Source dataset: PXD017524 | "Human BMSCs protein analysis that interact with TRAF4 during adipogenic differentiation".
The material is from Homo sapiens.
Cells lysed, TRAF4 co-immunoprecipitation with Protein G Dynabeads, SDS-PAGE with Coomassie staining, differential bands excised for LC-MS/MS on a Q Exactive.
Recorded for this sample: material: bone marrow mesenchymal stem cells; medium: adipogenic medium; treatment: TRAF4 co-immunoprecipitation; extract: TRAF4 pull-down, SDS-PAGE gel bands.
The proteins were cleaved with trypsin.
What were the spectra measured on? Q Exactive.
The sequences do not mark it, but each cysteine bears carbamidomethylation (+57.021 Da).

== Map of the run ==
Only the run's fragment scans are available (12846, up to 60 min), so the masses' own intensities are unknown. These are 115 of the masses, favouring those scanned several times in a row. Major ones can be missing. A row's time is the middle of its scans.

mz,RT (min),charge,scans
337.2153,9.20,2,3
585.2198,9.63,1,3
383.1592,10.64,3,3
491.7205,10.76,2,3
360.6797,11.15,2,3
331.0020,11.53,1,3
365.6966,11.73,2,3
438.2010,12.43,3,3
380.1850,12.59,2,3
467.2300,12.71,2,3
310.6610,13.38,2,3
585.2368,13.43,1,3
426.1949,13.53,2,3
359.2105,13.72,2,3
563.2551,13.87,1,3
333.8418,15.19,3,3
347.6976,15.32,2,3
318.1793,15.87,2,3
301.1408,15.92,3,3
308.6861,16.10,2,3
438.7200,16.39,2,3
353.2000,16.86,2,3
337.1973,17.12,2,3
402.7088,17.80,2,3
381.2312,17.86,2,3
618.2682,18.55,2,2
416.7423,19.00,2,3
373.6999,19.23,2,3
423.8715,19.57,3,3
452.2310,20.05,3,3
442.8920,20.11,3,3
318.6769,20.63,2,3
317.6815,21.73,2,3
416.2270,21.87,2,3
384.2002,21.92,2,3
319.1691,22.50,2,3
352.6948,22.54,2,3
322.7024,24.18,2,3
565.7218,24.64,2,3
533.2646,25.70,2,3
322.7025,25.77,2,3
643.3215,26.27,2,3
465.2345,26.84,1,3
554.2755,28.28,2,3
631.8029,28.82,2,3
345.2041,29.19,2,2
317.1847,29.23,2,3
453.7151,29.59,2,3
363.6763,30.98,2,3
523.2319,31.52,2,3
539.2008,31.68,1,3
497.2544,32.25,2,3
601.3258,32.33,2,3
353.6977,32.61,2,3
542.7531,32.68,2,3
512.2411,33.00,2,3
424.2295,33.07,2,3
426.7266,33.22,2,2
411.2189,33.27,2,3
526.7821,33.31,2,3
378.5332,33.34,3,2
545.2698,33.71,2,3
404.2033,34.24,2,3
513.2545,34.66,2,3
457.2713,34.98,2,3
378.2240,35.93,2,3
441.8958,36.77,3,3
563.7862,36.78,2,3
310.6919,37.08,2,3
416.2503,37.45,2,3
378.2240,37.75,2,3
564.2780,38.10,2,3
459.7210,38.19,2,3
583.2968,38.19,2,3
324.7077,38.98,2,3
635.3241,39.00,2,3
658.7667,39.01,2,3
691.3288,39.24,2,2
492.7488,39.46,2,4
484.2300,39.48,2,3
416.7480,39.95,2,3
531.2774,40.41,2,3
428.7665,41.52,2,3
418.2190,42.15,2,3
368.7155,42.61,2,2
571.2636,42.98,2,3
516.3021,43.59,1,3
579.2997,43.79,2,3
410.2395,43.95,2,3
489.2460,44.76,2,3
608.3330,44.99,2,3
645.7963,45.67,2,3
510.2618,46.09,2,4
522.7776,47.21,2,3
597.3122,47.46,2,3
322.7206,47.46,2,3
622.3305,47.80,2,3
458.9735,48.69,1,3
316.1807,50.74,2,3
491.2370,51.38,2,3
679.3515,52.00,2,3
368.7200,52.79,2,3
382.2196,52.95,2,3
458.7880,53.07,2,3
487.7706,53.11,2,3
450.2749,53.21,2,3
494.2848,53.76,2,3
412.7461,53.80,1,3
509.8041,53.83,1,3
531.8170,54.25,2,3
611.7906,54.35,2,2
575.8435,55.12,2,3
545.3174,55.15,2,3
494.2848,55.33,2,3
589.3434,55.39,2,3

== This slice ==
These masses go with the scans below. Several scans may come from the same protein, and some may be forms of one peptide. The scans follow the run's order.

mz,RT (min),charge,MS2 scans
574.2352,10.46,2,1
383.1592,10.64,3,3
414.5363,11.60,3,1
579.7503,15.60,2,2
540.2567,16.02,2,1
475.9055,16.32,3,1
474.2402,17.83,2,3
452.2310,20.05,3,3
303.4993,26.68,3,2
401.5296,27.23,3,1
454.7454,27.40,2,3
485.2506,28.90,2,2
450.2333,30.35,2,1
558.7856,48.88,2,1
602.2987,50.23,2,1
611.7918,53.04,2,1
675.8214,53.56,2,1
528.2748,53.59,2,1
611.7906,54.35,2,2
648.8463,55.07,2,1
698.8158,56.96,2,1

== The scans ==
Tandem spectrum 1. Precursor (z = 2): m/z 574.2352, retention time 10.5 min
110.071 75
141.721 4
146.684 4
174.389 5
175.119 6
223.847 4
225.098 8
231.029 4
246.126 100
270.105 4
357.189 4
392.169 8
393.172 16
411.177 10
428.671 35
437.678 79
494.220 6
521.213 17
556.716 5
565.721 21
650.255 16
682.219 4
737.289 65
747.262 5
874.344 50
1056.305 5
Matches:
- CIHSEEGCR (prob. 99%)
Interpreted peaks: y1 (175.119); y3 (392.169); y4 (521.213); y5 (650.255); y6 (737.289); y7 (874.344); y7²⁺ (437.678); y8²⁺ (494.220); b3 (411.177); y7-H2O²⁺ (428.671); b3-H2O (393.172); a2 (246.126); parent-NH3²⁺ (565.721); int(HS) (225.098); H immonium (110.071)

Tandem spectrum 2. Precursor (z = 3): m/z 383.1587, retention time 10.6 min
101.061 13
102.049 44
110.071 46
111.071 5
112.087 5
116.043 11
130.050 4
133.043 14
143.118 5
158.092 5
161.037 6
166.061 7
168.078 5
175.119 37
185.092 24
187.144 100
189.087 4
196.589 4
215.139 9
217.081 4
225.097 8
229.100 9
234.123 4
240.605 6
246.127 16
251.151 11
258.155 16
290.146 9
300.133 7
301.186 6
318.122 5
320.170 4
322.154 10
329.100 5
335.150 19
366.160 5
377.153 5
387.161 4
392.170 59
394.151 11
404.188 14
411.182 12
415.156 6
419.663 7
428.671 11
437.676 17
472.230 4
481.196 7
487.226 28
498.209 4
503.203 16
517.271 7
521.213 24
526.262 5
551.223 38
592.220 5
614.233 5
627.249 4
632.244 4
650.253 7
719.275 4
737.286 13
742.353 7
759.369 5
The same neutral mass as scan 1, in a different charge state and at about the same time. Recurring here: that scan's b3, y1, y3, y4, y5, y6 and y7²⁺.
Matches:
- CIHSEEGCR (prob. 99%)
Interpreted peaks: y1 (175.119); y2 (335.150); y2²⁺ (168.078); y3 (392.170); y3²⁺ (196.589); y4 (521.213); y5 (650.253); y6 (737.286); y7²⁺ (437.676); b3 (411.182); b4 (498.209); b5 (627.249); y1-NH3 (158.092); y2-NH3 (318.122); y4-H2O (503.203); y5-H2O (632.244); y6-H2O (719.275); y7-H2O²⁺ (428.671); b4-H2O²⁺ (240.605); a1 (133.043); a2 (246.127); parent-H2O³⁺ (377.153); int(SE-CO) (189.087); int(SE) (217.081); int(HS) (225.097); int(IH) (251.151); H immonium (110.071); R-NH3 immonium (112.087)

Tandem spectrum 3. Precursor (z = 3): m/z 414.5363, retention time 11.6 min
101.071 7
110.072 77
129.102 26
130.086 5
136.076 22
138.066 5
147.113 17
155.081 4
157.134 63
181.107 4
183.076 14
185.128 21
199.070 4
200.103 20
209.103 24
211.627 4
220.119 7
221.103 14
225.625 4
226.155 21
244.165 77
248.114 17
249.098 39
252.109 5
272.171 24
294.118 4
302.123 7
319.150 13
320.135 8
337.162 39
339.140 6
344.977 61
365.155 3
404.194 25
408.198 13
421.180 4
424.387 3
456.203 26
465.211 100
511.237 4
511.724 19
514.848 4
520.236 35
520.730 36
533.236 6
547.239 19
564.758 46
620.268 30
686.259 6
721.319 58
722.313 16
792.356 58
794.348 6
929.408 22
Matches:
- LAQHATSECPK (prob. 99%)
Interpreted peaks: y1 (147.113); y2 (244.165); y3 (404.194); y4 (533.236); y5 (620.268); y6 (721.319); y7 (792.356); y8 (929.408); y8²⁺ (465.211); y10²⁺ (564.758); b2 (185.128); b4²⁺ (225.625); y1-H2O (129.102); y1-NH3 (130.086); y2-H2O (226.155); y5-NH3²⁺ (302.123); y8-H2O²⁺ (456.203); y9-H2O²⁺ (520.236); y9-NH3²⁺ (520.730); a2 (157.134); int(HA-CO) (181.107); int(AQ) (200.103); int(HA) (209.103); int(AQH) (337.162); int(AQHA) (408.198); Q immonium (101.071); H immonium (110.072)

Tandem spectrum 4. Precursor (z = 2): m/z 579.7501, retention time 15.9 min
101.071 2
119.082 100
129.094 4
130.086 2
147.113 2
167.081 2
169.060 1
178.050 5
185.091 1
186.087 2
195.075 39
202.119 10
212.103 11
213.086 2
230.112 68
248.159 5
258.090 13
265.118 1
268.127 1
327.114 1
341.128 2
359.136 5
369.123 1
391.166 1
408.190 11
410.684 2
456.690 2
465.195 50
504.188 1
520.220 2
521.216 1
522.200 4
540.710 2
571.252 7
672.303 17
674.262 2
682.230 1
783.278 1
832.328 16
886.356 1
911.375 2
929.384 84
Matches:
- TQPCTYCTK (prob. 99%)
Interpreted peaks: y1 (147.113); y2 (248.159); y3 (408.190); y4 (571.252); y5 (672.303); y6 (832.328); y7 (929.384); y7²⁺ (465.195); b2 (230.112); y1-NH3 (130.086); y3-NH3 (391.166); y7-H2O (911.375); y8-H2O²⁺ (520.220); b2-H2O (212.103); b2-NH3 (213.086); a2 (202.119); int(PC) (258.090); int(TY) (265.118); int(PCT-H2O) (341.128); int(PCT) (359.136); int(PCTY) (522.200); int(PCTYC) (682.230); int(PCTYCT) (783.278); Q immonium (101.071)

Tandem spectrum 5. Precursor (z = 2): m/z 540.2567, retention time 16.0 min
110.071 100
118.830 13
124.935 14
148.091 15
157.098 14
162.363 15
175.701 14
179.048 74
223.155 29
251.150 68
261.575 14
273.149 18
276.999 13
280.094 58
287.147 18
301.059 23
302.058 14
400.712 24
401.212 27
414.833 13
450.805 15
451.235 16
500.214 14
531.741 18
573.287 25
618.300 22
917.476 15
Matches:
- HLQGHLNTC (prob. 95%)
Interpreted peaks: y1 (179.048); y2 (280.094); b2 (251.150); b5 (573.287); b5²⁺ (287.147); b7²⁺ (400.712); b8²⁺ (451.235); a2 (223.155); parent-NH3²⁺ (531.741); H immonium (110.071)

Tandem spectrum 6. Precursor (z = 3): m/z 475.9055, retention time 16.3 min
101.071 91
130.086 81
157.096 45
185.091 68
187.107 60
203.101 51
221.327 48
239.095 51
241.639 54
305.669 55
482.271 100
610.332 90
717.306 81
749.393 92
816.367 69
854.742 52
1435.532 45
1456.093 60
Matches:
- REPVQVSTCGHR (prob. 80%)
Interpreted peaks: y6 (717.306); y7 (816.367); b4 (482.271); b4²⁺ (241.639); b5 (610.332); b5²⁺ (305.669); Q immonium (101.071)

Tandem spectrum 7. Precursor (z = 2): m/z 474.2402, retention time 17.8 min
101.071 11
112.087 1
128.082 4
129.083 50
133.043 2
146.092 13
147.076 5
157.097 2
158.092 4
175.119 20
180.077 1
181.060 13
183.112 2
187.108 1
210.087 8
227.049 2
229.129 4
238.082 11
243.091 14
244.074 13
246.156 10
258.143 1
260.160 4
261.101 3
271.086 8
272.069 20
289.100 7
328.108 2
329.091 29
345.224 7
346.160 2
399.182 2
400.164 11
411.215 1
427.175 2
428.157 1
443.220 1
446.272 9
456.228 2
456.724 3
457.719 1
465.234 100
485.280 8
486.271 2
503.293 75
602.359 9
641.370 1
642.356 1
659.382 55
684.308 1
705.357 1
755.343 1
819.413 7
Matches:
- QCGVGTVAR (prob. 99%)
Interpreted peaks: y1 (175.119); y2 (246.156); y3 (345.224); y4 (446.272); y5 (503.293); y6 (602.359); y7 (659.382); y8 (819.413); y1-NH3 (158.092); y2-NH3 (229.129); y5-H2O (485.280); y5-NH3 (486.271); y7-H2O (641.370); y7-NH3 (642.356); b2-H2O (271.086); b2-NH3 (272.069); b3-H2O (328.108); b3-NH3 (329.091); b4-H2O (427.175); b4-NH3 (428.157); b7-H2O (684.308); b8-H2O (755.343); a1 (101.071); a2 (261.101); parent-H2O²⁺ (465.234); int(GV) (157.097); int(VGT) (258.143); R-NH3 immonium (112.087); C(cam) immonium (133.043)

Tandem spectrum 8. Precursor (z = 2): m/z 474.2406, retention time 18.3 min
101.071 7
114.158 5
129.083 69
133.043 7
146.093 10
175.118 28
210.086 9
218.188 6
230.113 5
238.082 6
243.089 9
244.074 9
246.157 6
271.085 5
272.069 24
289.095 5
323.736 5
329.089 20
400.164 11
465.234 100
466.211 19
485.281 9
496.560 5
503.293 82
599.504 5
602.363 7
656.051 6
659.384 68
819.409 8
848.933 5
Same precursor as scan 7. Shared peaks include that scan's y1, y2, y5, y6, y7 and y8.
Matches:
- QCGVGTVAR (prob. 99%)
Interpreted peaks: y1 (175.118); y2 (246.157); y5 (503.293); y6 (602.363); y7 (659.384); y8 (819.409); b2 (289.095); y5-H2O (485.281); b2-H2O (271.085); b2-NH3 (272.069); b3-NH3 (329.089); a1 (101.071); parent-H2O²⁺ (465.234); C(cam) immonium (133.043)

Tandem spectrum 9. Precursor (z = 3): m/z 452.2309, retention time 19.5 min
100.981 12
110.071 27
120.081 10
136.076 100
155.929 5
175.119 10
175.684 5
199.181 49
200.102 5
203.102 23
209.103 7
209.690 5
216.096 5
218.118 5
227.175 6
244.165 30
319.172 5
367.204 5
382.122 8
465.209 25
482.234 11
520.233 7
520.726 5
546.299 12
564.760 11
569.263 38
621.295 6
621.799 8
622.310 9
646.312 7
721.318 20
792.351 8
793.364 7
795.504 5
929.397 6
Relative to scan 3, this peptide measures about 113.08 Da heavier. Shared peaks include that scan's y2, y6, y7, y8, y8²⁺ and y10²⁺.
Matches:
- LLAQHATSECPK (prob. 99%)
Interpreted peaks: y2 (244.165); y6 (721.318); y7 (792.351); y8 (929.397); y8²⁺ (465.209); y10²⁺ (564.760); y11²⁺ (621.295); b2 (227.175); y9-H2O²⁺ (520.233); y9-NH3²⁺ (520.726); b5-NH3 (546.299); a2 (199.181); int(AQ) (200.102); int(HA) (209.103); H immonium (110.071); y11²⁺ isotope (621.799)

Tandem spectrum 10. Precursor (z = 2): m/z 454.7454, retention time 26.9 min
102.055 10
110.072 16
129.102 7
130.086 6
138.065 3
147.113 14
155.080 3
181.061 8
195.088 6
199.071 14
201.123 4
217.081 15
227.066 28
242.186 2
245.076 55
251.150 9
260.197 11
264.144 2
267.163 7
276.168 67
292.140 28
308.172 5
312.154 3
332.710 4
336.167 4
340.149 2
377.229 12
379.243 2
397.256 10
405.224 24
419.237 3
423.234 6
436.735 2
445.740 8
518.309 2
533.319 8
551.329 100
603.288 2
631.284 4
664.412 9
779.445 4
Matches:
- EDLPGHLK (prob. 99%)
Interpreted peaks: y1 (147.113); y2 (260.197); y3 (397.256); y5 (551.329); y5²⁺ (276.168); y6 (664.412); y6²⁺ (332.710); y7 (779.445); b2 (245.076); y1-H2O (129.102); y1-NH3 (130.086); y2-H2O (242.186); y3-H2O (379.243); b2-H2O (227.066); b3-H2O (340.149); b6-H2O (631.284); a1 (102.055); a2 (217.081); parent-H2O²⁺ (445.740); int(PG) (155.080); int(GH) (195.088); int(HL) (251.150); int(PGH) (292.140); int(GHL) (308.172); int(LPGH) (405.224); H immonium (110.072)

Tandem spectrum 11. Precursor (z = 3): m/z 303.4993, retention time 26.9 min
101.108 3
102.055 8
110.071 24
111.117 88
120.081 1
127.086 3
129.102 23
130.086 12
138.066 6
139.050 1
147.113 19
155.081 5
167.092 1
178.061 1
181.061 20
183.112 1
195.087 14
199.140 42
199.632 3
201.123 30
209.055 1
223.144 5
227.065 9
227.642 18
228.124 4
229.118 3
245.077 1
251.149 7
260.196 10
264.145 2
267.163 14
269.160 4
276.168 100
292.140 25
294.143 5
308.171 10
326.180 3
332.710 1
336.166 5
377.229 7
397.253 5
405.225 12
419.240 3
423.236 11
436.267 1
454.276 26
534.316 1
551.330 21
The same neutral mass as scan 10, at another charge and at about the same time. The peaks in common include scan 10's b2, y1, y2, y3, y5, y5²⁺ and y6²⁺.
Matches:
- EDLPGHLK (prob. 99%)
Interpreted peaks: y1 (147.113); y2 (260.196); y3 (397.253); y4 (454.276); y4²⁺ (227.642); y5 (551.330); y5²⁺ (276.168); y6²⁺ (332.710); b2 (245.077); y1-H2O (129.102); y1-NH3 (130.086); y4-H2O (436.267); b2-H2O (227.065); a1 (102.055); int(PG-CO) (127.086); int(PG) (155.081); int(GH-CO) (167.092); int(GH) (195.087); int(DL-CO) (201.123); int(DL) (229.118); int(HL) (251.149); int(PGH) (292.140); int(GHL) (308.171); int(LPGH) (405.225); K immonium (101.108); H immonium (110.071)

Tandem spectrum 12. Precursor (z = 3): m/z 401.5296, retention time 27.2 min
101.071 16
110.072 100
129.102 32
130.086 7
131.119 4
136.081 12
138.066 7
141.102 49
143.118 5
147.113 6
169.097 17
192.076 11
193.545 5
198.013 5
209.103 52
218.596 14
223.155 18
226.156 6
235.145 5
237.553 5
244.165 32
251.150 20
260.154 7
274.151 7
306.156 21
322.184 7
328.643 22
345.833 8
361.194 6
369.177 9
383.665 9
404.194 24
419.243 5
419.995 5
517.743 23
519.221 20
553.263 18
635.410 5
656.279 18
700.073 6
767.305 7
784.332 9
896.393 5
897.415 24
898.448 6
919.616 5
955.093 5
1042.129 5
Matches:
- PAHLQHDCPK (prob. 99%)
Interpreted peaks: y1 (147.113); y2 (244.165); y3 (404.194); y4 (519.221); y5 (656.279); y5²⁺ (328.643); y6 (784.332); y7 (897.415); y8²⁺ (517.743); y9²⁺ (553.263); y9³⁺ (369.177); b2 (169.097); b3 (306.156); b4 (419.243); b5²⁺ (274.151); y1-H2O (129.102); y1-NH3 (130.086); y2-H2O (226.156); y6-NH3 (767.305); y6-H2O²⁺ (383.665); a2 (141.102); int(AH) (209.103); int(HL-CO) (223.155); int(HL) (251.150); int(AHL) (322.184); Q immonium (101.071); H immonium (110.072)

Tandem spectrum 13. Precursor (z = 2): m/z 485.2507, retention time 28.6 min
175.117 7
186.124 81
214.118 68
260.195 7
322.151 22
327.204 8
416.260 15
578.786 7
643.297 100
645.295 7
Matches:
- NVIPCPNR (prob. 55%)
Interpreted peaks: y1 (175.117); y5 (643.297); y5²⁺ (322.151); b2 (214.118); b3 (327.204); a2 (186.124)

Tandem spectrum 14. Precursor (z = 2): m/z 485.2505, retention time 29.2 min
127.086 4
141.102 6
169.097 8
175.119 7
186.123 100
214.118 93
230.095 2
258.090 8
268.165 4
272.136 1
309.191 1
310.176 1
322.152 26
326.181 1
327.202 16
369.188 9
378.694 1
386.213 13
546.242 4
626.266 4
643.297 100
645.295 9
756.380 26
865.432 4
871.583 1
Matches:
- NVIPCPNR (prob. 99%)
Interpreted peaks: y1 (175.119); y3 (386.213); y4 (546.242); y5 (643.297); y5²⁺ (322.152); y6 (756.380); y6²⁺ (378.694); b2 (214.118); b3 (327.202); y2-NH3 (272.136); y3-NH3 (369.188); y5-NH3 (626.266); b3-H2O (309.191); b3-NH3 (310.176); a2 (186.123); int(PC-CO) (230.095); int(PC) (258.090)

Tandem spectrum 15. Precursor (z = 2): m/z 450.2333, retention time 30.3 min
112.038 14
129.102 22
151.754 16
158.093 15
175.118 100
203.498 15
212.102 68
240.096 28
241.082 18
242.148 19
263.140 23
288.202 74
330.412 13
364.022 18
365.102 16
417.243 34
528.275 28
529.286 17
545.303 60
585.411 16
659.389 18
Matches:
- QEPQELR (prob. 75%)
- (-17.03)-QEKNELR (prob. 5%)
Interpreted peaks for the first candidate: y1 (175.118); y2 (288.202); y3 (417.243); y4 (545.303); y1-NH3 (158.093); y4-NH3 (528.275); b2-H2O (240.096); b2-NH3 (241.082)

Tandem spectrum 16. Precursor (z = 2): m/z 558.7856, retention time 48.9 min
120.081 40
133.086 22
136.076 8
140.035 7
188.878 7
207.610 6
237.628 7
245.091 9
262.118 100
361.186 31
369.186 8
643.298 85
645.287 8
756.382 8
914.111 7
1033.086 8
Against scan 14, this peptide measures about 147.07 Da heavier. The peaks in common include that scan's y5 and y6. Moved by the same mass: that scan's b2 to 361.186 (b3 here).
Matches:
- FNVIPCPNR (prob. 80%)
Interpreted peaks: y5 (643.298); y6 (756.382); b2 (262.118); b3 (361.186); y3-NH3 (369.186); b2-NH3 (245.091); F immonium (120.081)

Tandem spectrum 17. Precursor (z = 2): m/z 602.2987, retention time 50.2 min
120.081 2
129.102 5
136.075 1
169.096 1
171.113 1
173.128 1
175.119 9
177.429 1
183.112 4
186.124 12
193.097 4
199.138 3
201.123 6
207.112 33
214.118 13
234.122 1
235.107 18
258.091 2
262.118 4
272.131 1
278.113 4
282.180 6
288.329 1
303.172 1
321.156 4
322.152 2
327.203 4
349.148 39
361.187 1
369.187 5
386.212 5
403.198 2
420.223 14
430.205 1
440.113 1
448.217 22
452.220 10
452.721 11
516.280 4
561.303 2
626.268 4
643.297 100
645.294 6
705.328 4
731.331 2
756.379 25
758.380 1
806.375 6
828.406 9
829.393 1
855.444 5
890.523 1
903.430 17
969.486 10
Against scan 14, this peptide measures about 234.10 Da heavier. Shared peaks include that scan's y1, y3, y5, y5²⁺ and y6. Moved by the same mass: scan 14's b2 to 448.217 (b4 here), b3 to 561.303 (b5 here).
Matches:
- SFNVIPCPNR (prob. 99%)
Interpreted peaks: y1 (175.119); y3 (386.212); y5 (643.297); y5²⁺ (322.152); y6 (756.379); y7 (855.444); y8 (969.486); b2 (235.107); b3 (349.148); b4 (448.217); b5 (561.303); y2-NH3 (272.131); y3-NH3 (369.187); y5-NH3 (626.268); b4-H2O (430.205); a2 (207.112); a3 (321.156); a4 (420.223); int(NV-CO) (186.124); int(NV) (214.118); int(FN-CO) (234.122); int(PC) (258.091); int(FN) (262.118); int(NVI) (327.203); int(FNV) (361.187); F immonium (120.081)

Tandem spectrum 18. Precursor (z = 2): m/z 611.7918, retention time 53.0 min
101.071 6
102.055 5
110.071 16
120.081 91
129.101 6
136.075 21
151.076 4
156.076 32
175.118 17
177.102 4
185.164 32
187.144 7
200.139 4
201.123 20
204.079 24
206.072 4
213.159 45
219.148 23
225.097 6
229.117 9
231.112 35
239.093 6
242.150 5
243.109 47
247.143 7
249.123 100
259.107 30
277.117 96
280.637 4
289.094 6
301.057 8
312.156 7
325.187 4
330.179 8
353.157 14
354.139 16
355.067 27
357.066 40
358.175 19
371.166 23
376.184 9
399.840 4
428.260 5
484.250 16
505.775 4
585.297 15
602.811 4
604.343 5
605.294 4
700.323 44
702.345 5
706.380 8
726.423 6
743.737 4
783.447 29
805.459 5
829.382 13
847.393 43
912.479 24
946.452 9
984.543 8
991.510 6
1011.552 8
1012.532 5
Matches:
- EFVFDTIQSH (prob. 99%)
Interpreted peaks: y1 (156.076); y2 (243.109); y3 (371.166); y4 (484.250); y5 (585.297); y6 (700.323); y7 (847.393); y8 (946.452); b2 (277.117); b3 (376.184); y2-H2O (225.097); y3-H2O (353.157); y3-NH3 (354.139); y7-H2O (829.382); b2-H2O (259.107); b3-H2O (358.175); a1 (102.055); a2 (249.123); int(FV-CO) (219.148); int(IQ) (242.150); int(FV) (247.143); Q immonium (101.071); H immonium (110.071); F immonium (120.081)

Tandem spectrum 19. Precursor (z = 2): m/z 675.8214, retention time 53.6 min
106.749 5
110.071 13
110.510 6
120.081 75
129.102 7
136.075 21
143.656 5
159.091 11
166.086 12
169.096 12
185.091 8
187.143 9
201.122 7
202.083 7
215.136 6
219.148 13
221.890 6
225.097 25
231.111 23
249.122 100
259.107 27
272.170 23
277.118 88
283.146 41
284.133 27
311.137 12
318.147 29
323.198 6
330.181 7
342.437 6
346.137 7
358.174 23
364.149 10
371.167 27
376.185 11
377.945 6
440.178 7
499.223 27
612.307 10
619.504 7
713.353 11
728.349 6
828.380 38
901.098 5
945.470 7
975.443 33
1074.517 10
Compared with scan 18, the neutral mass is about 128.06 Da heavier. Recurring here: scan 18's b2 and b3. Shifted by that mass: scan 18's y1 to 284.133 (y2 here), y2 to 371.167 (y3 here), y3 to 499.223 (y4 here), y4 to 612.307 (y5 here), y5 to 713.353 (y6 here).
Matches:
- EFVFDTIQSHQ (prob. 99%)
Interpreted peaks: y2 (284.133); y3 (371.167); y4 (499.223); y5 (612.307); y6 (713.353); y7 (828.380); y8 (975.443); y9 (1074.517); b2 (277.118); b3 (376.185); b2-H2O (259.107); b3-H2O (358.174); a2 (249.122); int(TI-CO) (187.143); int(TI) (215.136); int(SH) (225.097); int(FDT-H2O) (346.137); int(FDT) (364.149); H immonium (110.071); F immonium (120.081)

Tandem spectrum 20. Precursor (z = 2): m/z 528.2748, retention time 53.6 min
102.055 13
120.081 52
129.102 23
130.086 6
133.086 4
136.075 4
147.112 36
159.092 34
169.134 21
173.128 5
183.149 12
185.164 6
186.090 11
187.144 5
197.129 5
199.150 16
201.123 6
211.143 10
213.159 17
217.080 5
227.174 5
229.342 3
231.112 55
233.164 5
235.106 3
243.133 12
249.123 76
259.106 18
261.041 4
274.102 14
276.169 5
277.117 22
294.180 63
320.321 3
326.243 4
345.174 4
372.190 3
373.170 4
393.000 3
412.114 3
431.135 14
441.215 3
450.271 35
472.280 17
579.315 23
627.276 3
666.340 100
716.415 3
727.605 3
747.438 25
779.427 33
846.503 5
Matches:
- EFLSEGVFK (prob. 99%)
Interpreted peaks: y1 (147.112); y2 (294.180); y4 (450.271); y5 (579.315); y6 (666.340); y7 (779.427); b2 (277.117); y1-H2O (129.102); y1-NH3 (130.086); y2-H2O (276.169); b2-H2O (259.106); b3-H2O (372.190); a1 (102.055); a2 (249.123); int(LS-CO) (173.128); int(LS) (201.123); int(SE) (217.080); int(SEG) (274.102); int(SEGV) (373.170); F immonium (120.081)

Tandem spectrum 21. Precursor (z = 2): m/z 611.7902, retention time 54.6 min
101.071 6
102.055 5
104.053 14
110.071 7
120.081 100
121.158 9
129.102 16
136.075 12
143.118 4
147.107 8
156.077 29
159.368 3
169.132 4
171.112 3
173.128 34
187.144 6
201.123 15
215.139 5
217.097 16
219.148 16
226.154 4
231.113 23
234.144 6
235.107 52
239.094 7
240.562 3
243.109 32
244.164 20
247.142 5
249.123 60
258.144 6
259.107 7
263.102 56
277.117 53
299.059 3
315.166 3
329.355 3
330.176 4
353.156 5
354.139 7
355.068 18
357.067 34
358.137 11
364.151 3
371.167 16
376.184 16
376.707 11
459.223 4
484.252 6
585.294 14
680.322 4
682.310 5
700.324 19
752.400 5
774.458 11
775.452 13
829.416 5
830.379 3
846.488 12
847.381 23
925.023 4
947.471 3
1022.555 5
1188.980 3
The same precursor as scan 18, but 2 min later. Shared peaks include that scan's b3, y1, y2, y3, y4, y5, y6 and y7.
Matches:
- EFVFDTIQSH (prob. 99%)
Interpreted peaks: y1 (156.077); y2 (243.109); y3 (371.167); y4 (484.252); y5 (585.294); y6 (700.324); y7 (847.381); b2 (277.117); b3 (376.184); y3-H2O (353.156); y3-NH3 (354.139); y6-H2O (682.310); b2-H2O (259.107); a1 (102.055); a2 (249.123); int(TI-CO) (187.144); int(TI) (215.139); int(FV-CO) (219.148); int(FD-CO) (235.107); int(FV) (247.142); int(FD) (263.102); int(FDT) (364.151); Q immonium (101.071); H immonium (110.071); F immonium (120.081)

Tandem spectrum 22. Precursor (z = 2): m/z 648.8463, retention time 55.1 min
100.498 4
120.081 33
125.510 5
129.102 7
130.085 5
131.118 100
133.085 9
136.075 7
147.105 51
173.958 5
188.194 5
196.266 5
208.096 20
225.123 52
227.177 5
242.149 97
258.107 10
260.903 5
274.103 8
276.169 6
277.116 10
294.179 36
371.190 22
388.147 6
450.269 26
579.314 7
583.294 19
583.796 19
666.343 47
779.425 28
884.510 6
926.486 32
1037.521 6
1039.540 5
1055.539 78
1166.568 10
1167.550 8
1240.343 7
Relative to scan 20, the neutral mass is about 241.14 Da heavier. Recurring here: scan 20's y2, y4, y5, y6 and y7.
Matches:
- LQEFLSEGVFK (prob. 99%)
Interpreted peaks: y2 (294.179); y4 (450.269); y5 (579.314); y6 (666.343); y7 (779.425); y8 (926.486); y9 (1055.539); b2 (242.149); b3 (371.190); y1-H2O (129.102); y1-NH3 (130.085); y2-H2O (276.169); y9-H2O (1037.521); y10-NH3 (1166.568); y10-H2O²⁺ (583.294); b2-NH3 (225.123); int(QE) (258.107); int(SEG) (274.103); int(EF) (277.116); F immonium (120.081); y10-H2O²⁺ isotope (583.796)

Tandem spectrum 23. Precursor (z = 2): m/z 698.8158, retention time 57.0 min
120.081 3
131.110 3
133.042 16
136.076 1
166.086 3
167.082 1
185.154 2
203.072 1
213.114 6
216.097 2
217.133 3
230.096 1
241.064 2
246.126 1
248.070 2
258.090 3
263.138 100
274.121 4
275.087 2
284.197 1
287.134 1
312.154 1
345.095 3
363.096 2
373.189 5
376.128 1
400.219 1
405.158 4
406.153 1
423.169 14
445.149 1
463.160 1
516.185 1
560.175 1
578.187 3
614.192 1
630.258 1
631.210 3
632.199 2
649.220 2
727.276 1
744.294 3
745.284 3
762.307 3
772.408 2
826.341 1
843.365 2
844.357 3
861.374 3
Matches:
- DSCNTALVLCPF (prob. 99%)
Interpreted peaks: y1 (166.086); y2 (263.138); y3 (423.169); b3 (363.096); b5 (578.187); b6 (649.220); b7 (762.307); b8 (861.374); y3-H2O (405.158); b5-H2O (560.175); b6-H2O (631.210); b6-NH3 (632.199); b7-H2O (744.294); b7-NH3 (745.284); b8-H2O (843.365); b8-NH3 (844.357); int(NT) (216.097); int(CP-CO) (230.096); int(LC-CO) (246.126); int(SC) (248.070); int(CP) (258.090); int(LC) (274.121); int(ALV) (284.197); int(NTA) (287.134); int(VLC) (373.189); int(CNT) (376.128); int(NTAL) (400.219); int(SCNT) (463.160); F immonium (120.081); C(cam) immonium (133.042)

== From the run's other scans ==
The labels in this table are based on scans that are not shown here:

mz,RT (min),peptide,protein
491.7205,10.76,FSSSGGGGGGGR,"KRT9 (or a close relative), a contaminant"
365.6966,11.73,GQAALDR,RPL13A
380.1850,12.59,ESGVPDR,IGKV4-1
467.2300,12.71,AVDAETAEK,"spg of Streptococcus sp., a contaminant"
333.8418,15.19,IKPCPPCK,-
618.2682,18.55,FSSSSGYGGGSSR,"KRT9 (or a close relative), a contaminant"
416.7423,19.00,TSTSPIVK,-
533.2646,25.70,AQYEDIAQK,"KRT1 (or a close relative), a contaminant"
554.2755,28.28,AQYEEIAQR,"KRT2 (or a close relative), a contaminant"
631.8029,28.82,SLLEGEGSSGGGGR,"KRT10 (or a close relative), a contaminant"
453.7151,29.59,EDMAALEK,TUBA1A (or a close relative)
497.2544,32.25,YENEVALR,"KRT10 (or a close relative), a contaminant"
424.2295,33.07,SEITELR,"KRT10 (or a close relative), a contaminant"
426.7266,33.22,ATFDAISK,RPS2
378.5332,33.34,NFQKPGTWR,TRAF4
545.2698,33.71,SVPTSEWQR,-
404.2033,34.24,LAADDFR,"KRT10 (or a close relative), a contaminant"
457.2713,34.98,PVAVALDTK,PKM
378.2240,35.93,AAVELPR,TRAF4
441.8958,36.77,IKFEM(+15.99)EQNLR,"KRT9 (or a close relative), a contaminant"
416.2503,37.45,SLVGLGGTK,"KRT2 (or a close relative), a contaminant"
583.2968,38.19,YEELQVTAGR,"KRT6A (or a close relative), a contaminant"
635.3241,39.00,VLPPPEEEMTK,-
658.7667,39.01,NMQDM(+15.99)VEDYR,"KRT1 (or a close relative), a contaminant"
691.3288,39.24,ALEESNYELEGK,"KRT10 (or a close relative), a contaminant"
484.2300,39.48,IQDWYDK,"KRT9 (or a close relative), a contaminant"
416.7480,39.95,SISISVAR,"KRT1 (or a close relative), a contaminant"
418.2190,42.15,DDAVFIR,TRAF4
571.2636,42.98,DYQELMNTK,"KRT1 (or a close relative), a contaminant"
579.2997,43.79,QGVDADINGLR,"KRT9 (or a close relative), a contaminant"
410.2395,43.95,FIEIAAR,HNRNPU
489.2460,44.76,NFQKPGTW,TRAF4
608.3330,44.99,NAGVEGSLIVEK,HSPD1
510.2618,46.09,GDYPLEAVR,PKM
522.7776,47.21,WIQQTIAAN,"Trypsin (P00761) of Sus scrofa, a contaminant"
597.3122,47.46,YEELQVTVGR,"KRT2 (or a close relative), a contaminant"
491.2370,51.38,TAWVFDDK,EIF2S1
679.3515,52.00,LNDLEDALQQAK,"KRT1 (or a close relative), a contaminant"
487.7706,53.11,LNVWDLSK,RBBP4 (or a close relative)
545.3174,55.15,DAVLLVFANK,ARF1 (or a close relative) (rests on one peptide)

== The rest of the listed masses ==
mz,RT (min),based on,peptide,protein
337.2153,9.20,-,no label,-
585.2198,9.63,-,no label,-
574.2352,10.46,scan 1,CIHSEEGCR,TRAF4
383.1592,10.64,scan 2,CIHSEEGCR,TRAF4
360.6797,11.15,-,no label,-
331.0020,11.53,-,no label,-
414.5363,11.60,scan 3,LAQHATSECPK,TRAF4
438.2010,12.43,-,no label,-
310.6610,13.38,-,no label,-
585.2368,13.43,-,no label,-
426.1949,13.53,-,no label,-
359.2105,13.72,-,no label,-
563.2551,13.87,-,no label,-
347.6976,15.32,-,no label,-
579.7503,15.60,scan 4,TQPCTYCTK,TRAF4
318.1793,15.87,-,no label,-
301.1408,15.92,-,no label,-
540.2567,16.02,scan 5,HLQGHLNTC,TRAF4
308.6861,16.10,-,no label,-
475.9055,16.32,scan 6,REPVQVSTCGHR (uncertain),"TRAF4, if the peptide is right"
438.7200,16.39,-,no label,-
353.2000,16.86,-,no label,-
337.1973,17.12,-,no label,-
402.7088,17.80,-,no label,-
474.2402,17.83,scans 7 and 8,QCGVGTVAR,TRAF4
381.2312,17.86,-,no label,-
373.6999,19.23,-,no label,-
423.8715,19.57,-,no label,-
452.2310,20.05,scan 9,LLAQHATSECPK,TRAF4
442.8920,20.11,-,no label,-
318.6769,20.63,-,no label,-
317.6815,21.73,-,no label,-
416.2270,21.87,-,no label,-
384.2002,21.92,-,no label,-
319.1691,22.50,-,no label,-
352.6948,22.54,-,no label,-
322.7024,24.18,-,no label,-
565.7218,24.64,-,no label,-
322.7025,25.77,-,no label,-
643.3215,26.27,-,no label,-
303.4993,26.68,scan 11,EDLPGHLK,TRAF4
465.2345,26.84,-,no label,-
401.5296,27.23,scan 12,PAHLQHDCPK,TRAF4
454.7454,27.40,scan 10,EDLPGHLK,TRAF4
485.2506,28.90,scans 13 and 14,NVIPCPNR,TRAF4
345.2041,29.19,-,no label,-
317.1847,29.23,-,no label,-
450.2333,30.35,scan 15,QEPQELR (uncertain),-
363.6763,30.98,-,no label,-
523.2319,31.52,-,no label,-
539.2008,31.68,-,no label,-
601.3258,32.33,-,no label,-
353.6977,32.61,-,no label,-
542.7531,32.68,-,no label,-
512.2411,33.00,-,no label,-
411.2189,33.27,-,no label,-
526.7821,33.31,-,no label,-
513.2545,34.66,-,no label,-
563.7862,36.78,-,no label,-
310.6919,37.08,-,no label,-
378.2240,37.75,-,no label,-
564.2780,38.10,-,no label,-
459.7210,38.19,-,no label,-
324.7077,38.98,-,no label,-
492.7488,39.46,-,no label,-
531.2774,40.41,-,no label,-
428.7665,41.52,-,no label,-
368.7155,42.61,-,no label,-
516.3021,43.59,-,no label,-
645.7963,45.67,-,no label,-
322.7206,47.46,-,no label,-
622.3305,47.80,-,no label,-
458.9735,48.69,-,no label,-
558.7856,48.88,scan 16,FNVIPCPNR (uncertain),"TRAF4, if the peptide is right"
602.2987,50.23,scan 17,SFNVIPCPNR,TRAF4
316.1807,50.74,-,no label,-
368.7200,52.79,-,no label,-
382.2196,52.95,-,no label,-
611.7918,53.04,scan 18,EFVFDTIQSH,TRAF4
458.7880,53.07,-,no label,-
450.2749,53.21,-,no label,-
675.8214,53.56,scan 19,EFVFDTIQSHQ,TRAF4
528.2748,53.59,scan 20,EFLSEGVFK,TRAF4
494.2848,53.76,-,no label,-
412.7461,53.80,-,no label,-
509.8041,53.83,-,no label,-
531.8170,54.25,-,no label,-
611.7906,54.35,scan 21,EFVFDTIQSH,TRAF4
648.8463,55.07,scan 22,LQEFLSEGVFK,TRAF4
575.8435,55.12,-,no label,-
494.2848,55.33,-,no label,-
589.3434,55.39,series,"likely a PEG-type polymer or detergent, in a series with steps of C2H4O",-
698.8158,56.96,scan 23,DSCNTALVLCPF,TRAF4

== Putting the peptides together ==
- Scans 1, 2, 3, 4, 5, 7, 8, 9, 10, 11, 12, 14, 17, 18, 19, 20, 21, 22 and 23: 15 peptides of TNF receptor-associated factor 4 (TRAF4, Q9BUZ4). These scans cover residues 43-53, 83-91, 98-116, 127-136, 179-190, 192-211 and 224-252 of its 470 residues. Scans 6, 13 and 16 may belong here too.